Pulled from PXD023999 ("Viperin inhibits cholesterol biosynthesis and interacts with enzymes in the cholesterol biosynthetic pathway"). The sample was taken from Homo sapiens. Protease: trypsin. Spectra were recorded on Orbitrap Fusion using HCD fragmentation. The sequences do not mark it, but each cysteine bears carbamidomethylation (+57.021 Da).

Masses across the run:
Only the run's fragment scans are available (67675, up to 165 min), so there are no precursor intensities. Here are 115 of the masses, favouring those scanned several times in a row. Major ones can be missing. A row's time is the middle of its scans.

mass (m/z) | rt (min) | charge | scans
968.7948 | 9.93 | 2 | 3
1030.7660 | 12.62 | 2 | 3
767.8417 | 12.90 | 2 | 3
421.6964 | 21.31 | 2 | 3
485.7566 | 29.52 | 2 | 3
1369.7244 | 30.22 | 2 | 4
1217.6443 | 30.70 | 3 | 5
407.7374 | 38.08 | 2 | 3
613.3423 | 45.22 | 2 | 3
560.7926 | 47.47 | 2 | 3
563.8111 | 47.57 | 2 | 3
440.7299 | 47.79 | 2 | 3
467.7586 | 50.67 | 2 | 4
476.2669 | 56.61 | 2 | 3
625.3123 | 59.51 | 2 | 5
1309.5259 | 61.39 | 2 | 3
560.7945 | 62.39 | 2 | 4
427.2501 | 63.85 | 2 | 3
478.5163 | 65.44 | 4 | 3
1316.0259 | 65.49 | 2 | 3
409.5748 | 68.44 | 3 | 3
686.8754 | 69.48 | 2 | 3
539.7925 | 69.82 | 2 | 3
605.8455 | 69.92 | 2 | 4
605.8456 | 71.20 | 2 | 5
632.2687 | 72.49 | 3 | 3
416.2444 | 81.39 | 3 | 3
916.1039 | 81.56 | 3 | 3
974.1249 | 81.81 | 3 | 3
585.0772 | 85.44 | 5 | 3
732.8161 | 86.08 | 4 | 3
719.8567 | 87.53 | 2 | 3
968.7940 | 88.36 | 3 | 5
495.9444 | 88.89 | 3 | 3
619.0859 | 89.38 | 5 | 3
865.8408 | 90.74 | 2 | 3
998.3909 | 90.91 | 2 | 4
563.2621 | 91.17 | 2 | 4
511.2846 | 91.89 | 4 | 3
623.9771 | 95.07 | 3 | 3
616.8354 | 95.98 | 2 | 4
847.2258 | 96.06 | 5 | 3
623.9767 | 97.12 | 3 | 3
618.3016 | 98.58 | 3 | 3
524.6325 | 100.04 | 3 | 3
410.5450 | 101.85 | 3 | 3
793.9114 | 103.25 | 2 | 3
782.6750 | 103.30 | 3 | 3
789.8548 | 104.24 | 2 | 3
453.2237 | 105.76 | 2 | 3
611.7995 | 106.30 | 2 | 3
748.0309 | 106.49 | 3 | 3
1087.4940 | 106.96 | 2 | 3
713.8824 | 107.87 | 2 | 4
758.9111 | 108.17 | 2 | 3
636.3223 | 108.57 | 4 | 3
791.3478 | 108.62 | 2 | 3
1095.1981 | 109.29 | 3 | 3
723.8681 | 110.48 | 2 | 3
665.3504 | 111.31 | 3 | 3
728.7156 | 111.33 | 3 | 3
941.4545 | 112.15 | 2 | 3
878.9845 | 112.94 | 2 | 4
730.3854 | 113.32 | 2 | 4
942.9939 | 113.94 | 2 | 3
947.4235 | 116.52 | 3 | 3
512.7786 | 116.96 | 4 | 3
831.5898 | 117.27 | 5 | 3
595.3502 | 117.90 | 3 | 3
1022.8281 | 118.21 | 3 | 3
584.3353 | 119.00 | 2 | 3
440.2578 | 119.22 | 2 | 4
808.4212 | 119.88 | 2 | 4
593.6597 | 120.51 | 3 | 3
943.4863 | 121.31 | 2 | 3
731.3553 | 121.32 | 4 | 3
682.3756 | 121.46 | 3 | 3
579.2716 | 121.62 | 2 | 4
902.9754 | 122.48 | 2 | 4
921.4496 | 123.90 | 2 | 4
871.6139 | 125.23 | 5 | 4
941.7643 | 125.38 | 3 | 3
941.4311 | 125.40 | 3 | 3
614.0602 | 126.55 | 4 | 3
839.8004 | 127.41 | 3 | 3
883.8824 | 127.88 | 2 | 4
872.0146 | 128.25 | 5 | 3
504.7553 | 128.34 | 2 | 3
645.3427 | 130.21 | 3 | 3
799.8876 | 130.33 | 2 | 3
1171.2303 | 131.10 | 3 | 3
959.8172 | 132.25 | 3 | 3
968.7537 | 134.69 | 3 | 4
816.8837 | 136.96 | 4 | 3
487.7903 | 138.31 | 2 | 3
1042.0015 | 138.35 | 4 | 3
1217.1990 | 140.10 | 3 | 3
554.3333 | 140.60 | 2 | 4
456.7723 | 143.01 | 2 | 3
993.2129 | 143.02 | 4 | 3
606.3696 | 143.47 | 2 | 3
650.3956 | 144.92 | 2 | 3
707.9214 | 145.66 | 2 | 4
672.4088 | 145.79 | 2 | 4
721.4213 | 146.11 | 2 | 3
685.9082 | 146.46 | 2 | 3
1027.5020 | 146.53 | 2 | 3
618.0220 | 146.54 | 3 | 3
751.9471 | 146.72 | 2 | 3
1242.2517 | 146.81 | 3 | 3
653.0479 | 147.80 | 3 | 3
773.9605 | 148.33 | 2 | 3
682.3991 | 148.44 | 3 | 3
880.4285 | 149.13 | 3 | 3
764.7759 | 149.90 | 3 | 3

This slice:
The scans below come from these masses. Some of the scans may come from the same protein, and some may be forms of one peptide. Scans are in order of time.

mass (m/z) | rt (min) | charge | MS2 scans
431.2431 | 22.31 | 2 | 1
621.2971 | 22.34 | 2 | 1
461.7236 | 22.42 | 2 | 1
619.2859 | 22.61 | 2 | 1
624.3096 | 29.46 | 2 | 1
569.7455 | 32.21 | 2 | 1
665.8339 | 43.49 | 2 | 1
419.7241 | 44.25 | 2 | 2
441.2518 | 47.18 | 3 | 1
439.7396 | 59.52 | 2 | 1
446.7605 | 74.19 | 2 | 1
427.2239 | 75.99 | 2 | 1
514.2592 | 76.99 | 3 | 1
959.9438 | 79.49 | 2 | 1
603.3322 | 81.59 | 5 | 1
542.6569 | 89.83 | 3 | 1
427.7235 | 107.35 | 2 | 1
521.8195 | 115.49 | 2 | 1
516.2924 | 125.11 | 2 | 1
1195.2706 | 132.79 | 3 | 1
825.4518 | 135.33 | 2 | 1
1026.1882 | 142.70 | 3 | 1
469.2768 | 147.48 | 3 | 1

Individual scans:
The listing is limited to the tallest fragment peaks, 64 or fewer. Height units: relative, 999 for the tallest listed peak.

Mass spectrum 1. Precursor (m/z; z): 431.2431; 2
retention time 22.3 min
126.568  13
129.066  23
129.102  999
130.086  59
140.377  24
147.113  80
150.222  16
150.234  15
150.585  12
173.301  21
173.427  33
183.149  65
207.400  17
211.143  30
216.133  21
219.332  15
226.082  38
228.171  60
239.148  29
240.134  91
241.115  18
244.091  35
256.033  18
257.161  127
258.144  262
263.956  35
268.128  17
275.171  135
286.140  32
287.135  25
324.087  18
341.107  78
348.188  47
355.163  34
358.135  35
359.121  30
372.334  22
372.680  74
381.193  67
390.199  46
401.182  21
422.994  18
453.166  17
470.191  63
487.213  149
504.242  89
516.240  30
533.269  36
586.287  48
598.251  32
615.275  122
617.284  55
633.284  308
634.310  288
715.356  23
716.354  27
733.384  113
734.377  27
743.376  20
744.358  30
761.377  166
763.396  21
Ions assigned:
ion	m/z
y1-H2O	129.102
y1-NH3	130.086
y1	147.113
b2-NH3	211.143
y2-H2O	216.133
b2	228.171
y3	348.188
y5-NH3	516.240
y5	533.269
y6-NH3	617.284
y6	634.310
y7-NH3	716.354
y7	733.384
Leading candidate: KVTGQNSK (99%)
Apparently also in the isolation window: VKENDQK (2+, m/z 430.73): y2 275.171, y3 390.199, y4 504.242, b5 586.287, y5 633.284, y6 761.377

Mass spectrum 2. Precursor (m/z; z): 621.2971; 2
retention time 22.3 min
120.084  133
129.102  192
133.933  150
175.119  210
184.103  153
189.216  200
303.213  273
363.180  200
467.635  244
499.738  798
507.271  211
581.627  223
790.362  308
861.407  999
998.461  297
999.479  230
Ions assigned:
ion	m/z
y1	175.119
y2	303.213
b3-H2O	363.180
y8++	499.738
y6	790.362
y7	861.407
y8	998.461
Leading candidate: DKHAEDNEKR (99%)

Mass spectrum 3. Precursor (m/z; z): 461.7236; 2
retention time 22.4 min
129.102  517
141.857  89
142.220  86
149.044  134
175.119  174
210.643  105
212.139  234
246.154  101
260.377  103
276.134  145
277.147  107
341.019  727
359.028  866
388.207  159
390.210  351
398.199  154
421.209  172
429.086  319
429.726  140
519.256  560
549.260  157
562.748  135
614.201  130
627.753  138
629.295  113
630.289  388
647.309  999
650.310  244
Ions assigned:
ion	m/z
y1	175.119
b2-CH4SO	212.139
y2	246.154
b2	276.134
y7++	388.207
y4	390.210
prec-CH4SO++	429.726
y5	519.256
y6-H2O	629.295
y6-NH3	630.289
y6	647.309
Leading candidate: M[Oxidation]KQEGSAR (99%)

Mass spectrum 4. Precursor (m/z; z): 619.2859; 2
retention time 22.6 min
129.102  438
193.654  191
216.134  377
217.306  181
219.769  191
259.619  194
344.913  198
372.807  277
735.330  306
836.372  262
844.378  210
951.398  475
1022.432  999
Ions assigned:
ion	m/z
y1-H2O	129.102
b2	216.134
y7	735.330
y8	836.372
y9	951.398
y10	1022.432
Leading candidate: SKADTGSSNQDK (90%)

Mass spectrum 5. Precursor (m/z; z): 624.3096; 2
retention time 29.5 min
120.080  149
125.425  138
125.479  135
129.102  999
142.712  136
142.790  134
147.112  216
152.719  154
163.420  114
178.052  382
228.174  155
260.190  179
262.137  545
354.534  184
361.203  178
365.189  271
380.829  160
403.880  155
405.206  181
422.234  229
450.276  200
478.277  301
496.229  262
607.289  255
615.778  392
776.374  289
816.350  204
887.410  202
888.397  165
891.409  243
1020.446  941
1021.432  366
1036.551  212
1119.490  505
Ions assigned:
ion	m/z
y1-H2O	129.102
y1	147.112
b2	228.174
y2	262.137
y3	361.203
y7	776.374
b8	887.410
y8	891.409
y9	1020.446
Leading candidate: KVEDSEQAVDK (99%)

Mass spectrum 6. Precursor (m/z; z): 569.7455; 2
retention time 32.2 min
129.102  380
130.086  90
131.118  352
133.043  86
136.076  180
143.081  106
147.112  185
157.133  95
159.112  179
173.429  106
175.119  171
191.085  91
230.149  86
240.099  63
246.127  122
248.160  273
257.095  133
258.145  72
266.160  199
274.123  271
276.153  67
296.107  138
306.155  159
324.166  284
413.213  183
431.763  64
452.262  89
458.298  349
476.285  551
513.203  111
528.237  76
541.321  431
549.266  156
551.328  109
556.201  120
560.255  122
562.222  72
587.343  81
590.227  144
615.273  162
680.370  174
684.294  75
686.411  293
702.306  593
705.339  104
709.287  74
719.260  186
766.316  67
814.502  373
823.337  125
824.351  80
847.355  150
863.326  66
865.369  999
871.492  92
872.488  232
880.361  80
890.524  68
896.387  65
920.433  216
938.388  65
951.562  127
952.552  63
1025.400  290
Ions assigned:
ion	m/z
y1-H2O	129.102
y1-NH3	130.086
immonium C(cam)	133.043
immonium Y	136.076
y1	147.112
a2	246.127
y2-H2O	258.145
b2	274.123
y2	276.153
y3	413.213
y8++	513.203
y4	528.237
y5	615.273
y6-H2O	684.294
y6	702.306
y7-H2O	847.355
b7	863.326
y7	865.369
y8	1025.400
Leading candidate: LCYSSDHEK (99%)
Apparently also in the isolation window: SVHKVEPITK (2+, m/z 569.34): y2 248.160, b3 324.166, b4 452.262, y4 458.298, b5 551.328, y5 587.343, b6 680.370, y6 686.411, y7 814.502, y8 951.562

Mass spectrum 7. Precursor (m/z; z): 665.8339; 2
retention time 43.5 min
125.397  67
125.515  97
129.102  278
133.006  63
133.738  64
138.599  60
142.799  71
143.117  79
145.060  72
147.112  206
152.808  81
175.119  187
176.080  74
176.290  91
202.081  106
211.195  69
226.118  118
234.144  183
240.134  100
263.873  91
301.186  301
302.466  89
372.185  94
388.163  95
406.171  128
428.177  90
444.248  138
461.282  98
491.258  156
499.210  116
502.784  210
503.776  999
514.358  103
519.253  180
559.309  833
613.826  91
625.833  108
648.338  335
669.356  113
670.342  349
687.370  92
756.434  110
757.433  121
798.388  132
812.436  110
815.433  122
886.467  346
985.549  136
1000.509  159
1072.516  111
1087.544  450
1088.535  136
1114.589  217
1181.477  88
Ions assigned:
ion	m/z
y1-H2O	129.102
b2	145.060
y1	147.112
b3-H2O	226.118
y2	234.144
b5-NH3	428.177
y4-H2O	444.248
b6-NH3	499.210
y5	559.309
y6-H2O	669.356
y6-NH3	670.342
y6	687.370
y7-NH3	798.388
y7	815.433
y8	886.467
y9	1000.509
y10	1087.544
Leading candidate: GSVSNAQQPDLSK (99%)

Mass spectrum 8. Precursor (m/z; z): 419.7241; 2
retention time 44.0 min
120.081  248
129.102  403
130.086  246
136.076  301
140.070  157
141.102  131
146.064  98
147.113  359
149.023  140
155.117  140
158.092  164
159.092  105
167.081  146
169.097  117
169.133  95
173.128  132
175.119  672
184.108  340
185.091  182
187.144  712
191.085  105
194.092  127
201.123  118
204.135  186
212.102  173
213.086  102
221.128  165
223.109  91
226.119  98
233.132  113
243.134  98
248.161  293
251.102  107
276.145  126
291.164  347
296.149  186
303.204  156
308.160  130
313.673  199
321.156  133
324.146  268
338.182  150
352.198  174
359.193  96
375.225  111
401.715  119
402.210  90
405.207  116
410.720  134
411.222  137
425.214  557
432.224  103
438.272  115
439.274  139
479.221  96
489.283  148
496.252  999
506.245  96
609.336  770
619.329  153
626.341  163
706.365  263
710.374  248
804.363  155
Ions assigned:
ion	m/z
immonium Y	136.076
y1-NH3	158.092
y1	175.119
b2-H2O	212.102
b2-NH3	213.086
y2-NH3	321.156
y2	338.182
prec-H2O++	410.720
prec-H2O++ M+1	411.222
y3	425.214
y4-NH3	479.221
y4	496.252
y5	609.336
Leading candidate: QTLASYR (99%)

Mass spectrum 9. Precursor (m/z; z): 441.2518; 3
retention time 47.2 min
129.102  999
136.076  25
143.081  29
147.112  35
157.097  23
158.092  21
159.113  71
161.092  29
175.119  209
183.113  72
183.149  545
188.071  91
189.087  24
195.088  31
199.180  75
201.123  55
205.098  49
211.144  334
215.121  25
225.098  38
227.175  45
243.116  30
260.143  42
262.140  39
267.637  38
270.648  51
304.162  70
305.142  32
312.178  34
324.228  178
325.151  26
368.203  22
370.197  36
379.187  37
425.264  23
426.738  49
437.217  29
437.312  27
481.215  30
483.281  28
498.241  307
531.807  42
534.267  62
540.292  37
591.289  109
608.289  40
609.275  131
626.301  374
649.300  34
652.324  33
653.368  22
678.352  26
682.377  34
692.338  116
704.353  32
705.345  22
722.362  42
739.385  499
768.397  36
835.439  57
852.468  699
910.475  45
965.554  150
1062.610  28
Ions assigned:
ion	m/z
y1-NH3	158.092
y1	175.119
internal PI-CO	183.149
internal GH	195.088
internal IL-CO	199.180
internal PI	211.144
internal IL	227.175
b2-NH3	243.116
b2	260.143
y2	304.162
y5-NH3++	305.142
internal PIL	324.228
y6++	370.197
y7++	426.738
internal PILL	437.312
y4-NH3	481.215
y8++	483.281
y4	498.241
y9++	531.807
y5-H2O	608.289
y5-NH3	609.275
y5	626.301
y6-NH3	722.362
y6	739.385
y7-NH3	835.439
y7	852.468
y8	965.554
y9	1062.610
Leading candidate: MKPILLQGHER (99%)

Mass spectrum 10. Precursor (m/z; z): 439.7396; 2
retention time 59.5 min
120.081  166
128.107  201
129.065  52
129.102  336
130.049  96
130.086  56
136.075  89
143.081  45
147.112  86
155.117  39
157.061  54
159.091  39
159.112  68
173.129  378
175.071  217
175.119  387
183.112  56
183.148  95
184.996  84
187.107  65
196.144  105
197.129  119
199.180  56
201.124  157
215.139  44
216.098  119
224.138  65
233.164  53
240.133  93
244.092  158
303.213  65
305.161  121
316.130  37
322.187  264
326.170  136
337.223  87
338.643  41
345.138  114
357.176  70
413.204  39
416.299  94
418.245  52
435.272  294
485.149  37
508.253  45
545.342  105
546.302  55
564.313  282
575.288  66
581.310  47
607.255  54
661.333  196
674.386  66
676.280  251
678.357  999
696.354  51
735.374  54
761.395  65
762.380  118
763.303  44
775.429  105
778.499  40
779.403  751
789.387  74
Ions assigned:
ion	m/z
immonium F	120.081
a2	173.129
y1	175.119
b2-H2O	183.112
b2	201.124
internal TN	216.098
internal NE	244.092
y2-NH3	305.161
y2	322.187
internal TNE	345.138
internal NEI	357.176
y3-NH3	418.245
y3	435.272
y4-H2O	546.302
y4	564.313
y5-NH3	661.333
y5	678.357
y6-H2O	761.395
y6-NH3	762.380
y6	779.403
Leading candidate: VTNEIFR (99%)
Apparently also in the isolation window: QIILEKEETEELKR (4+, m/z 440.25): y2 303.213, y3 416.299, y4 545.342, y5 674.386, y6 775.429

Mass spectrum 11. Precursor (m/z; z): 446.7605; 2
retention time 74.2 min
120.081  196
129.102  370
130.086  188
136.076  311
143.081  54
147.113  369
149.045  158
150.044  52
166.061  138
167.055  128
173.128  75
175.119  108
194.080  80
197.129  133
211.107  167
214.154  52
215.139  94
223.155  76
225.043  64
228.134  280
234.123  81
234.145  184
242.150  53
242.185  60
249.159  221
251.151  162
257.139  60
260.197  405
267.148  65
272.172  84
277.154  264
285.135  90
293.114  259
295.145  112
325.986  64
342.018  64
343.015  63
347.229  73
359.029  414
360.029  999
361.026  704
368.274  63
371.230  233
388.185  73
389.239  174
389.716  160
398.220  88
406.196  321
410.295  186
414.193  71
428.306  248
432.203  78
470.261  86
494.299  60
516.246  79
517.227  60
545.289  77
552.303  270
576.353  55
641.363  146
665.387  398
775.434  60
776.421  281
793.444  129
Ions assigned:
ion	m/z
y1-H2O	129.102
y1-NH3	130.086
immonium Y	136.076
y1	147.113
b2-NH3	211.107
b2	228.134
y2-H2O	242.185
y2	260.197
y3-H2O	371.230
internal LYE-H2O	388.185
y3	389.239
internal LYE	406.196
y4	552.303
y5	665.387
y6-H2O	775.434
y6-NH3	776.421
y6	793.444
Leading candidate: VQLYELK (99%)

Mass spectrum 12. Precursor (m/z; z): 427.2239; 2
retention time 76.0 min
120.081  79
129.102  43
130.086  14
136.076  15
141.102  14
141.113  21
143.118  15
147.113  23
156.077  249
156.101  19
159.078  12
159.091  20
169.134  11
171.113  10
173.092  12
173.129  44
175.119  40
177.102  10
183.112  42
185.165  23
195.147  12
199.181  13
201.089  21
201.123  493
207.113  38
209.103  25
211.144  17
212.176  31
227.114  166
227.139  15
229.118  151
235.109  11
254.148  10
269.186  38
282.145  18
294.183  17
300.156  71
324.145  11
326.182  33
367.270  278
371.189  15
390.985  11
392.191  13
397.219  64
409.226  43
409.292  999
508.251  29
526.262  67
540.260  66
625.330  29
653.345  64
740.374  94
Ions assigned:
ion	m/z
y1	156.077
a2	201.123
y2-H2O	209.103
y2	227.114
b2	229.118
internal VEA-H2O	282.145
internal VEA	300.156
y3	326.182
y4	397.219
y5-H2O	508.251
y5	526.262
y6	625.330
Leading candidate: DLVEAVAH (99%)

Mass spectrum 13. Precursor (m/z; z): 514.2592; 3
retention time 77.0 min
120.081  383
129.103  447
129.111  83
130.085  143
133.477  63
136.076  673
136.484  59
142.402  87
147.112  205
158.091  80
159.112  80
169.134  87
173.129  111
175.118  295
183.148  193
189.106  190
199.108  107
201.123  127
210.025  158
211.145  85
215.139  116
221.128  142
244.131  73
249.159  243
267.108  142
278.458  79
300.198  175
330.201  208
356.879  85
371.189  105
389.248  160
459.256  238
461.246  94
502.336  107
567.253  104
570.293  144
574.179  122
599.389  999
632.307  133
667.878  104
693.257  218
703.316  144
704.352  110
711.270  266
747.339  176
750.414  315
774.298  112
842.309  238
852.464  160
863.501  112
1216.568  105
Ions assigned:
ion	m/z
y1-NH3	158.091
y1	175.118
b2	267.108
y5++	300.198
y3	389.248
y4	502.336
b11-H2O++	567.253
y5	599.389
b7-H2O	693.257
b7	711.270
b8	842.309
Leading candidate: EHGSGQDMVPILTR picked at isotope +1 (99%)

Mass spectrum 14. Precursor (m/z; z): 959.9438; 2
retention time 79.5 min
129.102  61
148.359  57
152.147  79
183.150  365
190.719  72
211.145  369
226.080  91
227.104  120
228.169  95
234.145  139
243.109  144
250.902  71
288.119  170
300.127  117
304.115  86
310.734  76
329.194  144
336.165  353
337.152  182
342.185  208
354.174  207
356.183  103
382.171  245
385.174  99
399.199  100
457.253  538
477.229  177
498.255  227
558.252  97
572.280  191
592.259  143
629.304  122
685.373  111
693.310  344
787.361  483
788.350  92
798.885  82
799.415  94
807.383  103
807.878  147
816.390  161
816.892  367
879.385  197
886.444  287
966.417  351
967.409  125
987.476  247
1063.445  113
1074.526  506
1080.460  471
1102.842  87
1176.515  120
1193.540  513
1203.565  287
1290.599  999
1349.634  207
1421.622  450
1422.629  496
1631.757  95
Ions assigned:
ion	m/z
b3	288.119
internal SES	304.115
y3	329.194
internal PLM	342.185
b4	385.174
y4	457.253
b5	498.255
y5	572.280
b6	629.304
y6	685.373
y7	799.415
y15-H2O++	807.383
y15-NH3++	807.878
y15++	816.390
y8	886.444
y9	987.476
y10	1074.526
y11	1203.565
y12	1290.599
y13	1421.622
y13 M+1	1422.629
y15	1631.757
Leading candidate: TGEPLMSESTSNIDQGPR (99%)

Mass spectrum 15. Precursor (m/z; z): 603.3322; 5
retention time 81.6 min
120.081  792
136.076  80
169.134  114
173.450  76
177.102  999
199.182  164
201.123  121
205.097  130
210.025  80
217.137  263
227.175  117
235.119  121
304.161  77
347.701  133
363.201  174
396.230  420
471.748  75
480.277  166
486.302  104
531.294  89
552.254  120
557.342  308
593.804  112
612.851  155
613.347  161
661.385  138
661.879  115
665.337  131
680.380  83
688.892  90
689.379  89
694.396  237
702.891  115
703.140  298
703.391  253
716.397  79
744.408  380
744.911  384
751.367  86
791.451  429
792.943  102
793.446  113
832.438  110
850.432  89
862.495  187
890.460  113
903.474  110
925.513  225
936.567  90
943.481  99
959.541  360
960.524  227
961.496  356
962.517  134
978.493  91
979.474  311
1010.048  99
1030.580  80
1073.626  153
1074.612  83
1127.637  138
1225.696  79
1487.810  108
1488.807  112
Ions assigned:
ion	m/z
immonium F	120.081
a2	177.102
internal II-CO	199.182
b2	205.097
internal II	227.175
internal PH	235.119
y6++	347.701
internal PPPA	363.201
y7++	396.230
y9++	480.277
y4	486.302
internal PPPAPA	531.294
y5	557.342
y12++	612.851
y12++ M+1	613.347
y13++	661.385
y6	694.396
y14-H2O++	716.397
y7	791.451
y8	862.495
y9	959.541
y10	1030.580
y11	1127.637
Leading candidate: GFGGSNVHIILRPNTQPPPAPAPHATLPR (90%)

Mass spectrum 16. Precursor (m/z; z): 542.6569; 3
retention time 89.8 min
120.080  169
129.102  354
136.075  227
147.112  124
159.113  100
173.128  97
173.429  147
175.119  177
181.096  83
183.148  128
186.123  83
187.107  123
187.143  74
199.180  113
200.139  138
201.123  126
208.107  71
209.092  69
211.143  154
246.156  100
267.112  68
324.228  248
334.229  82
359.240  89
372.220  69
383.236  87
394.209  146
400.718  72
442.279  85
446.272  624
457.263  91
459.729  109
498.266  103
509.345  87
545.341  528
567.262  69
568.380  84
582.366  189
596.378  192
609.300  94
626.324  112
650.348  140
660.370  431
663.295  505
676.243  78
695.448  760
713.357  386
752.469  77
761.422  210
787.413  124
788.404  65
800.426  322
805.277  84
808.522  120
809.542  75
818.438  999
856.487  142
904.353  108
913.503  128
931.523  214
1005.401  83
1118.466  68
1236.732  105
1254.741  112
Ions assigned:
ion	m/z
a2	159.113
internal SL-CO	173.128
y1	175.119
internal PL-CO	183.148
internal GK	186.123
b2	187.107
internal SL	201.123
internal PL	211.143
y2	246.156
internal PLL	324.228
y3	359.240
b4	372.220
y8-H2O++	400.718
y4	446.272
y9-H2O++	457.263
y5	545.341
b6	582.366
y6	660.370
b7	695.448
y7	761.422
y8-H2O	800.426
b8	808.522
y8	818.438
y9-H2O	913.503
y9	931.523
y12-H2O	1236.732
y12	1254.741
Leading candidate: VSGKPLLIGTDVSLAR (99%)

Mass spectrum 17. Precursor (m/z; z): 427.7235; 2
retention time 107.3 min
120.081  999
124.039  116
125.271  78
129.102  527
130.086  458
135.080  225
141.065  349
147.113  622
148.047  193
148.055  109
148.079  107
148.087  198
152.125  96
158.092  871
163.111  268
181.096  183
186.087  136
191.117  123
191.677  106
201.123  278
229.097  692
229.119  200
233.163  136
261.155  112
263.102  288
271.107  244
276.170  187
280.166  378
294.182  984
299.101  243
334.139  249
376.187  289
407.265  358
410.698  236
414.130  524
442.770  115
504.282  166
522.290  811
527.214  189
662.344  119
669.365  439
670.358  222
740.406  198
Ions assigned:
ion	m/z
immonium F	120.081
y1-H2O	129.102
y1-NH3	130.086
y1	147.113
a2	158.092
b2	186.087
internal DL-CO	201.123
internal DL	229.119
internal FD	263.102
y2-H2O	276.170
y2	294.182
internal AFD	334.139
internal FDL	376.187
y3	407.265
y4-H2O	504.282
y4	522.290
y5	669.365
Leading candidate: NAFDLFK (99%)

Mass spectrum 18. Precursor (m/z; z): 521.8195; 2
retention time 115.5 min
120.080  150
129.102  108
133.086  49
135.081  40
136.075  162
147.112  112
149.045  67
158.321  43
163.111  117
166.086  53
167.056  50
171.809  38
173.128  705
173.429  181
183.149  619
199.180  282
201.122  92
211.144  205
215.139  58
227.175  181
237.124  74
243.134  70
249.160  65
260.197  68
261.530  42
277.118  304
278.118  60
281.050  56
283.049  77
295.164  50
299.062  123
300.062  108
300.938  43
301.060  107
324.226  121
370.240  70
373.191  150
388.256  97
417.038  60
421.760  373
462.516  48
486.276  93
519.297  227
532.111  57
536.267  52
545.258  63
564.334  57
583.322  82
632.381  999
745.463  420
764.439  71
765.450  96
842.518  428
Ions assigned:
ion	m/z
y1-H2O	129.102
y1	147.112
a2	173.128
internal IP-CO	183.149
internal IL-CO	199.180
b2	201.122
internal IP	211.144
internal IL	227.175
y2	260.197
internal IPI	324.226
internal LMQ	373.191
y3	388.256
y7++	421.760
internal ILMQ	486.276
y4	519.297
y5	632.381
y6	745.463
y7	842.518
Leading candidate: SIPILMQLK (99%)

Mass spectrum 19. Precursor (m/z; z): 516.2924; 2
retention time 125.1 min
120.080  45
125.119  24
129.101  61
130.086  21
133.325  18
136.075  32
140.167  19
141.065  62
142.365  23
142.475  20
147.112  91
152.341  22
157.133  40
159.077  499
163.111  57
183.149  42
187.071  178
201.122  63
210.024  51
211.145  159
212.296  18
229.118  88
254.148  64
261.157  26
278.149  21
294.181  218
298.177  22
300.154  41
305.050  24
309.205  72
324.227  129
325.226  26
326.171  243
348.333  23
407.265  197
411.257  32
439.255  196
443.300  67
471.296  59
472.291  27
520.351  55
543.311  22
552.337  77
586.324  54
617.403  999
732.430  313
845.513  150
Ions assigned:
ion	m/z
immonium F	120.080
y1-H2O	129.101
y1-NH3	130.086
y1	147.112
a2	159.077
internal PL-CO	183.149
b2	187.071
internal ID-CO	201.122
internal PL	211.145
internal ID	229.118
internal LF	261.157
y2	294.181
b3	300.154
y5++	309.205
internal PLL	324.227
internal IDP	326.171
y3	407.265
internal IDPL	439.255
internal PLLF	471.296
y4	520.351
y5	617.403
y6	732.430
y7	845.513
Leading candidate: DAIDPLLFK (99%)

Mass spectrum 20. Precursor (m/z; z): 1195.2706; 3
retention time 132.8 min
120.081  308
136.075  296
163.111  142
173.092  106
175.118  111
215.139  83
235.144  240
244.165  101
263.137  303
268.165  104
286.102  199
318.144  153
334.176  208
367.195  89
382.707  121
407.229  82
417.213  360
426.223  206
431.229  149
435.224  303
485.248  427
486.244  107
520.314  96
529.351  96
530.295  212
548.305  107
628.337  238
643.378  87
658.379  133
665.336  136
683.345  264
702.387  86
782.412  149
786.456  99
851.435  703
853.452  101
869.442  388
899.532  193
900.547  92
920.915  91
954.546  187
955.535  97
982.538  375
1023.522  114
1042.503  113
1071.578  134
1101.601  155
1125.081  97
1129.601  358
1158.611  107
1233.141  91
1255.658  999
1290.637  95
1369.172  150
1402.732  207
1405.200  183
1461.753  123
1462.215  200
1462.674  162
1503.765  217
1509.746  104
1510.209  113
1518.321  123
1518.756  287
Ions assigned:
ion	m/z
immonium F	120.081
immonium Y	136.075
internal AT	173.092
y1	175.118
internal TI	215.139
a2	235.144
b2	263.137
b3	334.176
a4	407.229
b4-H2O	417.213
b4	435.224
a5	520.314
y4	529.351
b5-H2O	530.295
b5	548.305
y11++	628.337
b6-H2O	643.378
y5	658.379
y6	786.456
y7	899.532
y9	1071.578
y20++	1125.081
y10	1158.611
y22++	1233.141
y11	1255.658
y23++	1290.637
y12	1402.732
y26++	1405.200
y27++	1462.215
y13	1503.765
y28-H2O++	1509.746
y28-NH3++	1510.209
y28++	1518.756
Leading candidate: VYATILNAGTN[Deamidated]TDGFKEQGVTFPSGDIQEQLIR (60%); else VYATILN[Deamidated]AGTNTDGFKEQGVTFPSGDIQEQLIR (30%)

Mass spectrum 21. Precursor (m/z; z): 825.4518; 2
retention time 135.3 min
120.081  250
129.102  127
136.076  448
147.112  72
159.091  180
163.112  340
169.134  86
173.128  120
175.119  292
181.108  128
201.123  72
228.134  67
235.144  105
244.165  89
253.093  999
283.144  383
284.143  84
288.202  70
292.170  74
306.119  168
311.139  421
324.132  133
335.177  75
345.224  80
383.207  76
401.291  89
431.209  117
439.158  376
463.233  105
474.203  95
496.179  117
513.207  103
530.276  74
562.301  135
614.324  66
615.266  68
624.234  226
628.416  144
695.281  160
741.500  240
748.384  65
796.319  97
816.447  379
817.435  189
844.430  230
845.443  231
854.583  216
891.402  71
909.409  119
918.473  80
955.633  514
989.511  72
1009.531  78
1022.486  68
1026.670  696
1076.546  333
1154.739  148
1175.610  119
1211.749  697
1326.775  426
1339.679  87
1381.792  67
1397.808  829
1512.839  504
Ions assigned:
ion	m/z
y1	175.119
internal LN	228.134
b2	253.093
y2	288.202
b3-H2O	306.119
b3	324.132
y3	401.291
b4	439.158
b5	496.179
b6	624.234
y5	628.416
b7	695.281
y6	741.500
b8	796.319
prec-H2O++	816.447
y7	854.583
b9-H2O	891.402
b9	909.409
y8	955.633
b10	1022.486
y9	1026.670
y10	1154.739
y11	1211.749
y12	1326.775
y13	1397.808
y14	1512.839
Leading candidate: HDADGQATLLNLLLR (99%)

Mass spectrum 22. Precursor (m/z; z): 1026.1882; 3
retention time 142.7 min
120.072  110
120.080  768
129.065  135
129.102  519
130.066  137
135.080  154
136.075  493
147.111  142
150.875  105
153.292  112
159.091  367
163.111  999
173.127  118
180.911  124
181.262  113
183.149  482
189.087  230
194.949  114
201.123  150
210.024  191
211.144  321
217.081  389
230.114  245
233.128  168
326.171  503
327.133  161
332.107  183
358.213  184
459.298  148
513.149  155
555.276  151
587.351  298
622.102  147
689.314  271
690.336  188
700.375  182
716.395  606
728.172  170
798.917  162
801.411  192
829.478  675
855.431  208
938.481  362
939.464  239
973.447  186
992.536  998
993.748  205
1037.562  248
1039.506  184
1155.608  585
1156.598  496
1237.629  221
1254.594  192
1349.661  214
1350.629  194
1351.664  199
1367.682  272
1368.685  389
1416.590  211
Ions assigned:
ion	m/z
immonium F	120.080
y1-H2O	129.102
immonium Y	136.075
y1	147.111
internal PL-CO	183.149
a2	189.087
y2-NH3	201.123
internal PL	211.144
b2	217.081
internal TQ	230.114
internal DPL	326.171
internal YY	327.133
b3	332.107
internal PLF	358.213
y4	459.298
internal PIDTQ	555.276
y5	587.351
b6	689.314
y6	716.395
y7	829.478
y14++	855.431
y8	992.536
y9	1155.608
b11	1254.594
b12-H2O	1349.661
b12	1367.682
b12 M+1	1368.685
Leading candidate: SEDPLFVLEHSLPIDTQYYLEQQLAK (90%)

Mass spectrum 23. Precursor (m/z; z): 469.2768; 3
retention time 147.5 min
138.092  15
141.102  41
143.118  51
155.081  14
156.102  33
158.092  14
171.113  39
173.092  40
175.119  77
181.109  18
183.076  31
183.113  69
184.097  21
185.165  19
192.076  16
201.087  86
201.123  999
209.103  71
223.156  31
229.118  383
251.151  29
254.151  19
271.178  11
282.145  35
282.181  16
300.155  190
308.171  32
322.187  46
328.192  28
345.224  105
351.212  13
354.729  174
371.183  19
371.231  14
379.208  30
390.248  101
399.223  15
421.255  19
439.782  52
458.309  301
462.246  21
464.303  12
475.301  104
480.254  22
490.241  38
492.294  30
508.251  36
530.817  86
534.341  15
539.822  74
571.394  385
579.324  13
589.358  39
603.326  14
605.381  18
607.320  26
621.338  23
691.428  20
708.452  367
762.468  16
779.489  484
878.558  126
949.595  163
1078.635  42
Compared with scan 12, the neutral mass is about 552.38 Da heavier. The peaks in common include that scan's b2. Shifted by that mass: scan 12's y1 to 708.452 (y6 here), y2 to 779.489 (y7 here), y3 to 878.558 (y8 here), y4 to 949.595 (y9 here), y5 to 1078.635 (y10 here).
Ions assigned:
ion	m/z
internal AV-CO	143.118
y1-NH3	158.092
internal AV	171.113
internal EA-CO	173.092
y1	175.119
internal AH-CO	181.109
internal EA-H2O	183.076
internal EA	201.087
a2	201.123
internal AH	209.103
internal HI-CO	223.156
b2	229.118
internal HI	251.151
y2-NH3	271.178
internal VEA-H2O	282.145
internal VEA	300.155
internal VAH	308.171
internal AHI	322.187
y3	345.224
y6++	354.729
internal AVAH	379.208
y7++	390.248
internal VEAV	399.223
internal VAHI	421.255
y8++	439.782
y4	458.309
y9++	475.301
y10-H2O++	530.817
y10++	539.822
y5	571.394
y11++	589.358
y6-NH3	691.428
y6	708.452
y7-NH3	762.468
y7	779.489
y8	878.558
y9	949.595
y10	1078.635
Leading candidate: DLVEAVAHILGIR (99%)

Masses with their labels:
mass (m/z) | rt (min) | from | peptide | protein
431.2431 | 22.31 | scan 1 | KVTGQNSK | DDX52
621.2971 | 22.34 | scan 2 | DKHAEDNEKR | NOL8
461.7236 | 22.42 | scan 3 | M[Oxidation]KQEGSAR | PSMD3
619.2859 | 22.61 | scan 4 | SKADTGSSNQDK | ABRAXAS1
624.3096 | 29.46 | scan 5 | KVEDSEQAVDK | ABRAXAS1
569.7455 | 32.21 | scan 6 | LCYSSDHEK | GSTM3
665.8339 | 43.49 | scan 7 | GSVSNAQQPDLSK | NR3C1
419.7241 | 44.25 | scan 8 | QTLASYR | BAZ1A
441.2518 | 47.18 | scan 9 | MKPILLQGHER | EIF3I
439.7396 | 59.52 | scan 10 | VTNEIFR | BAZ1A
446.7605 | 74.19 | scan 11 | VQLYELK | PRPF38B
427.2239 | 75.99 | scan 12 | DLVEAVAH | FASN
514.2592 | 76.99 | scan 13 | EHGSGQDMVPILTR picked at isotope +1 | DCAF1
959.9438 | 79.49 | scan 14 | TGEPLMSESTSNIDQGPR | BAZ1A
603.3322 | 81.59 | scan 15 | GFGGSNVHIILRPNTQPPPAPAPHATLPR | FASN
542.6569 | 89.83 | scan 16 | VSGKPLLIGTDVSLAR | DCAF1
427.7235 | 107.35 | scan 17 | NAFDLFK | MPHOSPH8
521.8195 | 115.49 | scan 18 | SIPILMQLK | DDX52
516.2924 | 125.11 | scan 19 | DAIDPLLFK | BAZ1A
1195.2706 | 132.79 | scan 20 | VYATILNAGTN[Deamidated]TDGFKEQGVTFPSGDIQEQLIR (site uncertain) | FASN
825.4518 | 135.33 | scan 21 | HDADGQATLLNLLLR | PSMD3
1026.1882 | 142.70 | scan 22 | SEDPLFVLEHSLPIDTQYYLEQQLAK | POLD1
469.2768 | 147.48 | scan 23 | DLVEAVAHILGIR | FASN

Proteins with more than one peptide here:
- Scans 1 and 18: 2 peptides of Probable ATP-dependent RNA helicase DDX52 (DDX52, Q9Y2R4). These scans cover residues 220-228 and 583-590 of its 599 residues.
- Scans 3 and 21: 2 peptides of 26S proteasome non-ATPase regulatory subunit 3 (PSMD3, O43242). These scans cover residues 1-8 and 242-256 of its 534 residues.
- Scans 4 and 5: 2 peptides of BRCA1-A complex subunit Abraxas 1 (ABRAXAS1, Q6UWZ7). These scans cover residues 232-242 and 370-381 of its 409 residues.
- Scans 8, 10, 14 and 19: 4 peptides of Bromodomain adjacent to zinc finger domain protein 1A (BAZ1A, Q9NRL2). These scans cover residues 29-35, 183-191, 295-301 and 859-876 of its 1556 residues.
- Scans 12, 15, 20 and 23: 4 peptides of Fatty acid synthase (FASN, P49327). These scans cover residues 242-274, 394-422 and 2126-2138 of its 2511 residues.
- Scans 13 and 16: 2 peptides of DDB1- and CUL4-associated factor 1 (DCAF1, Q9Y4B6). These scans cover residues 24-37 and 816-831 of its 1507 residues.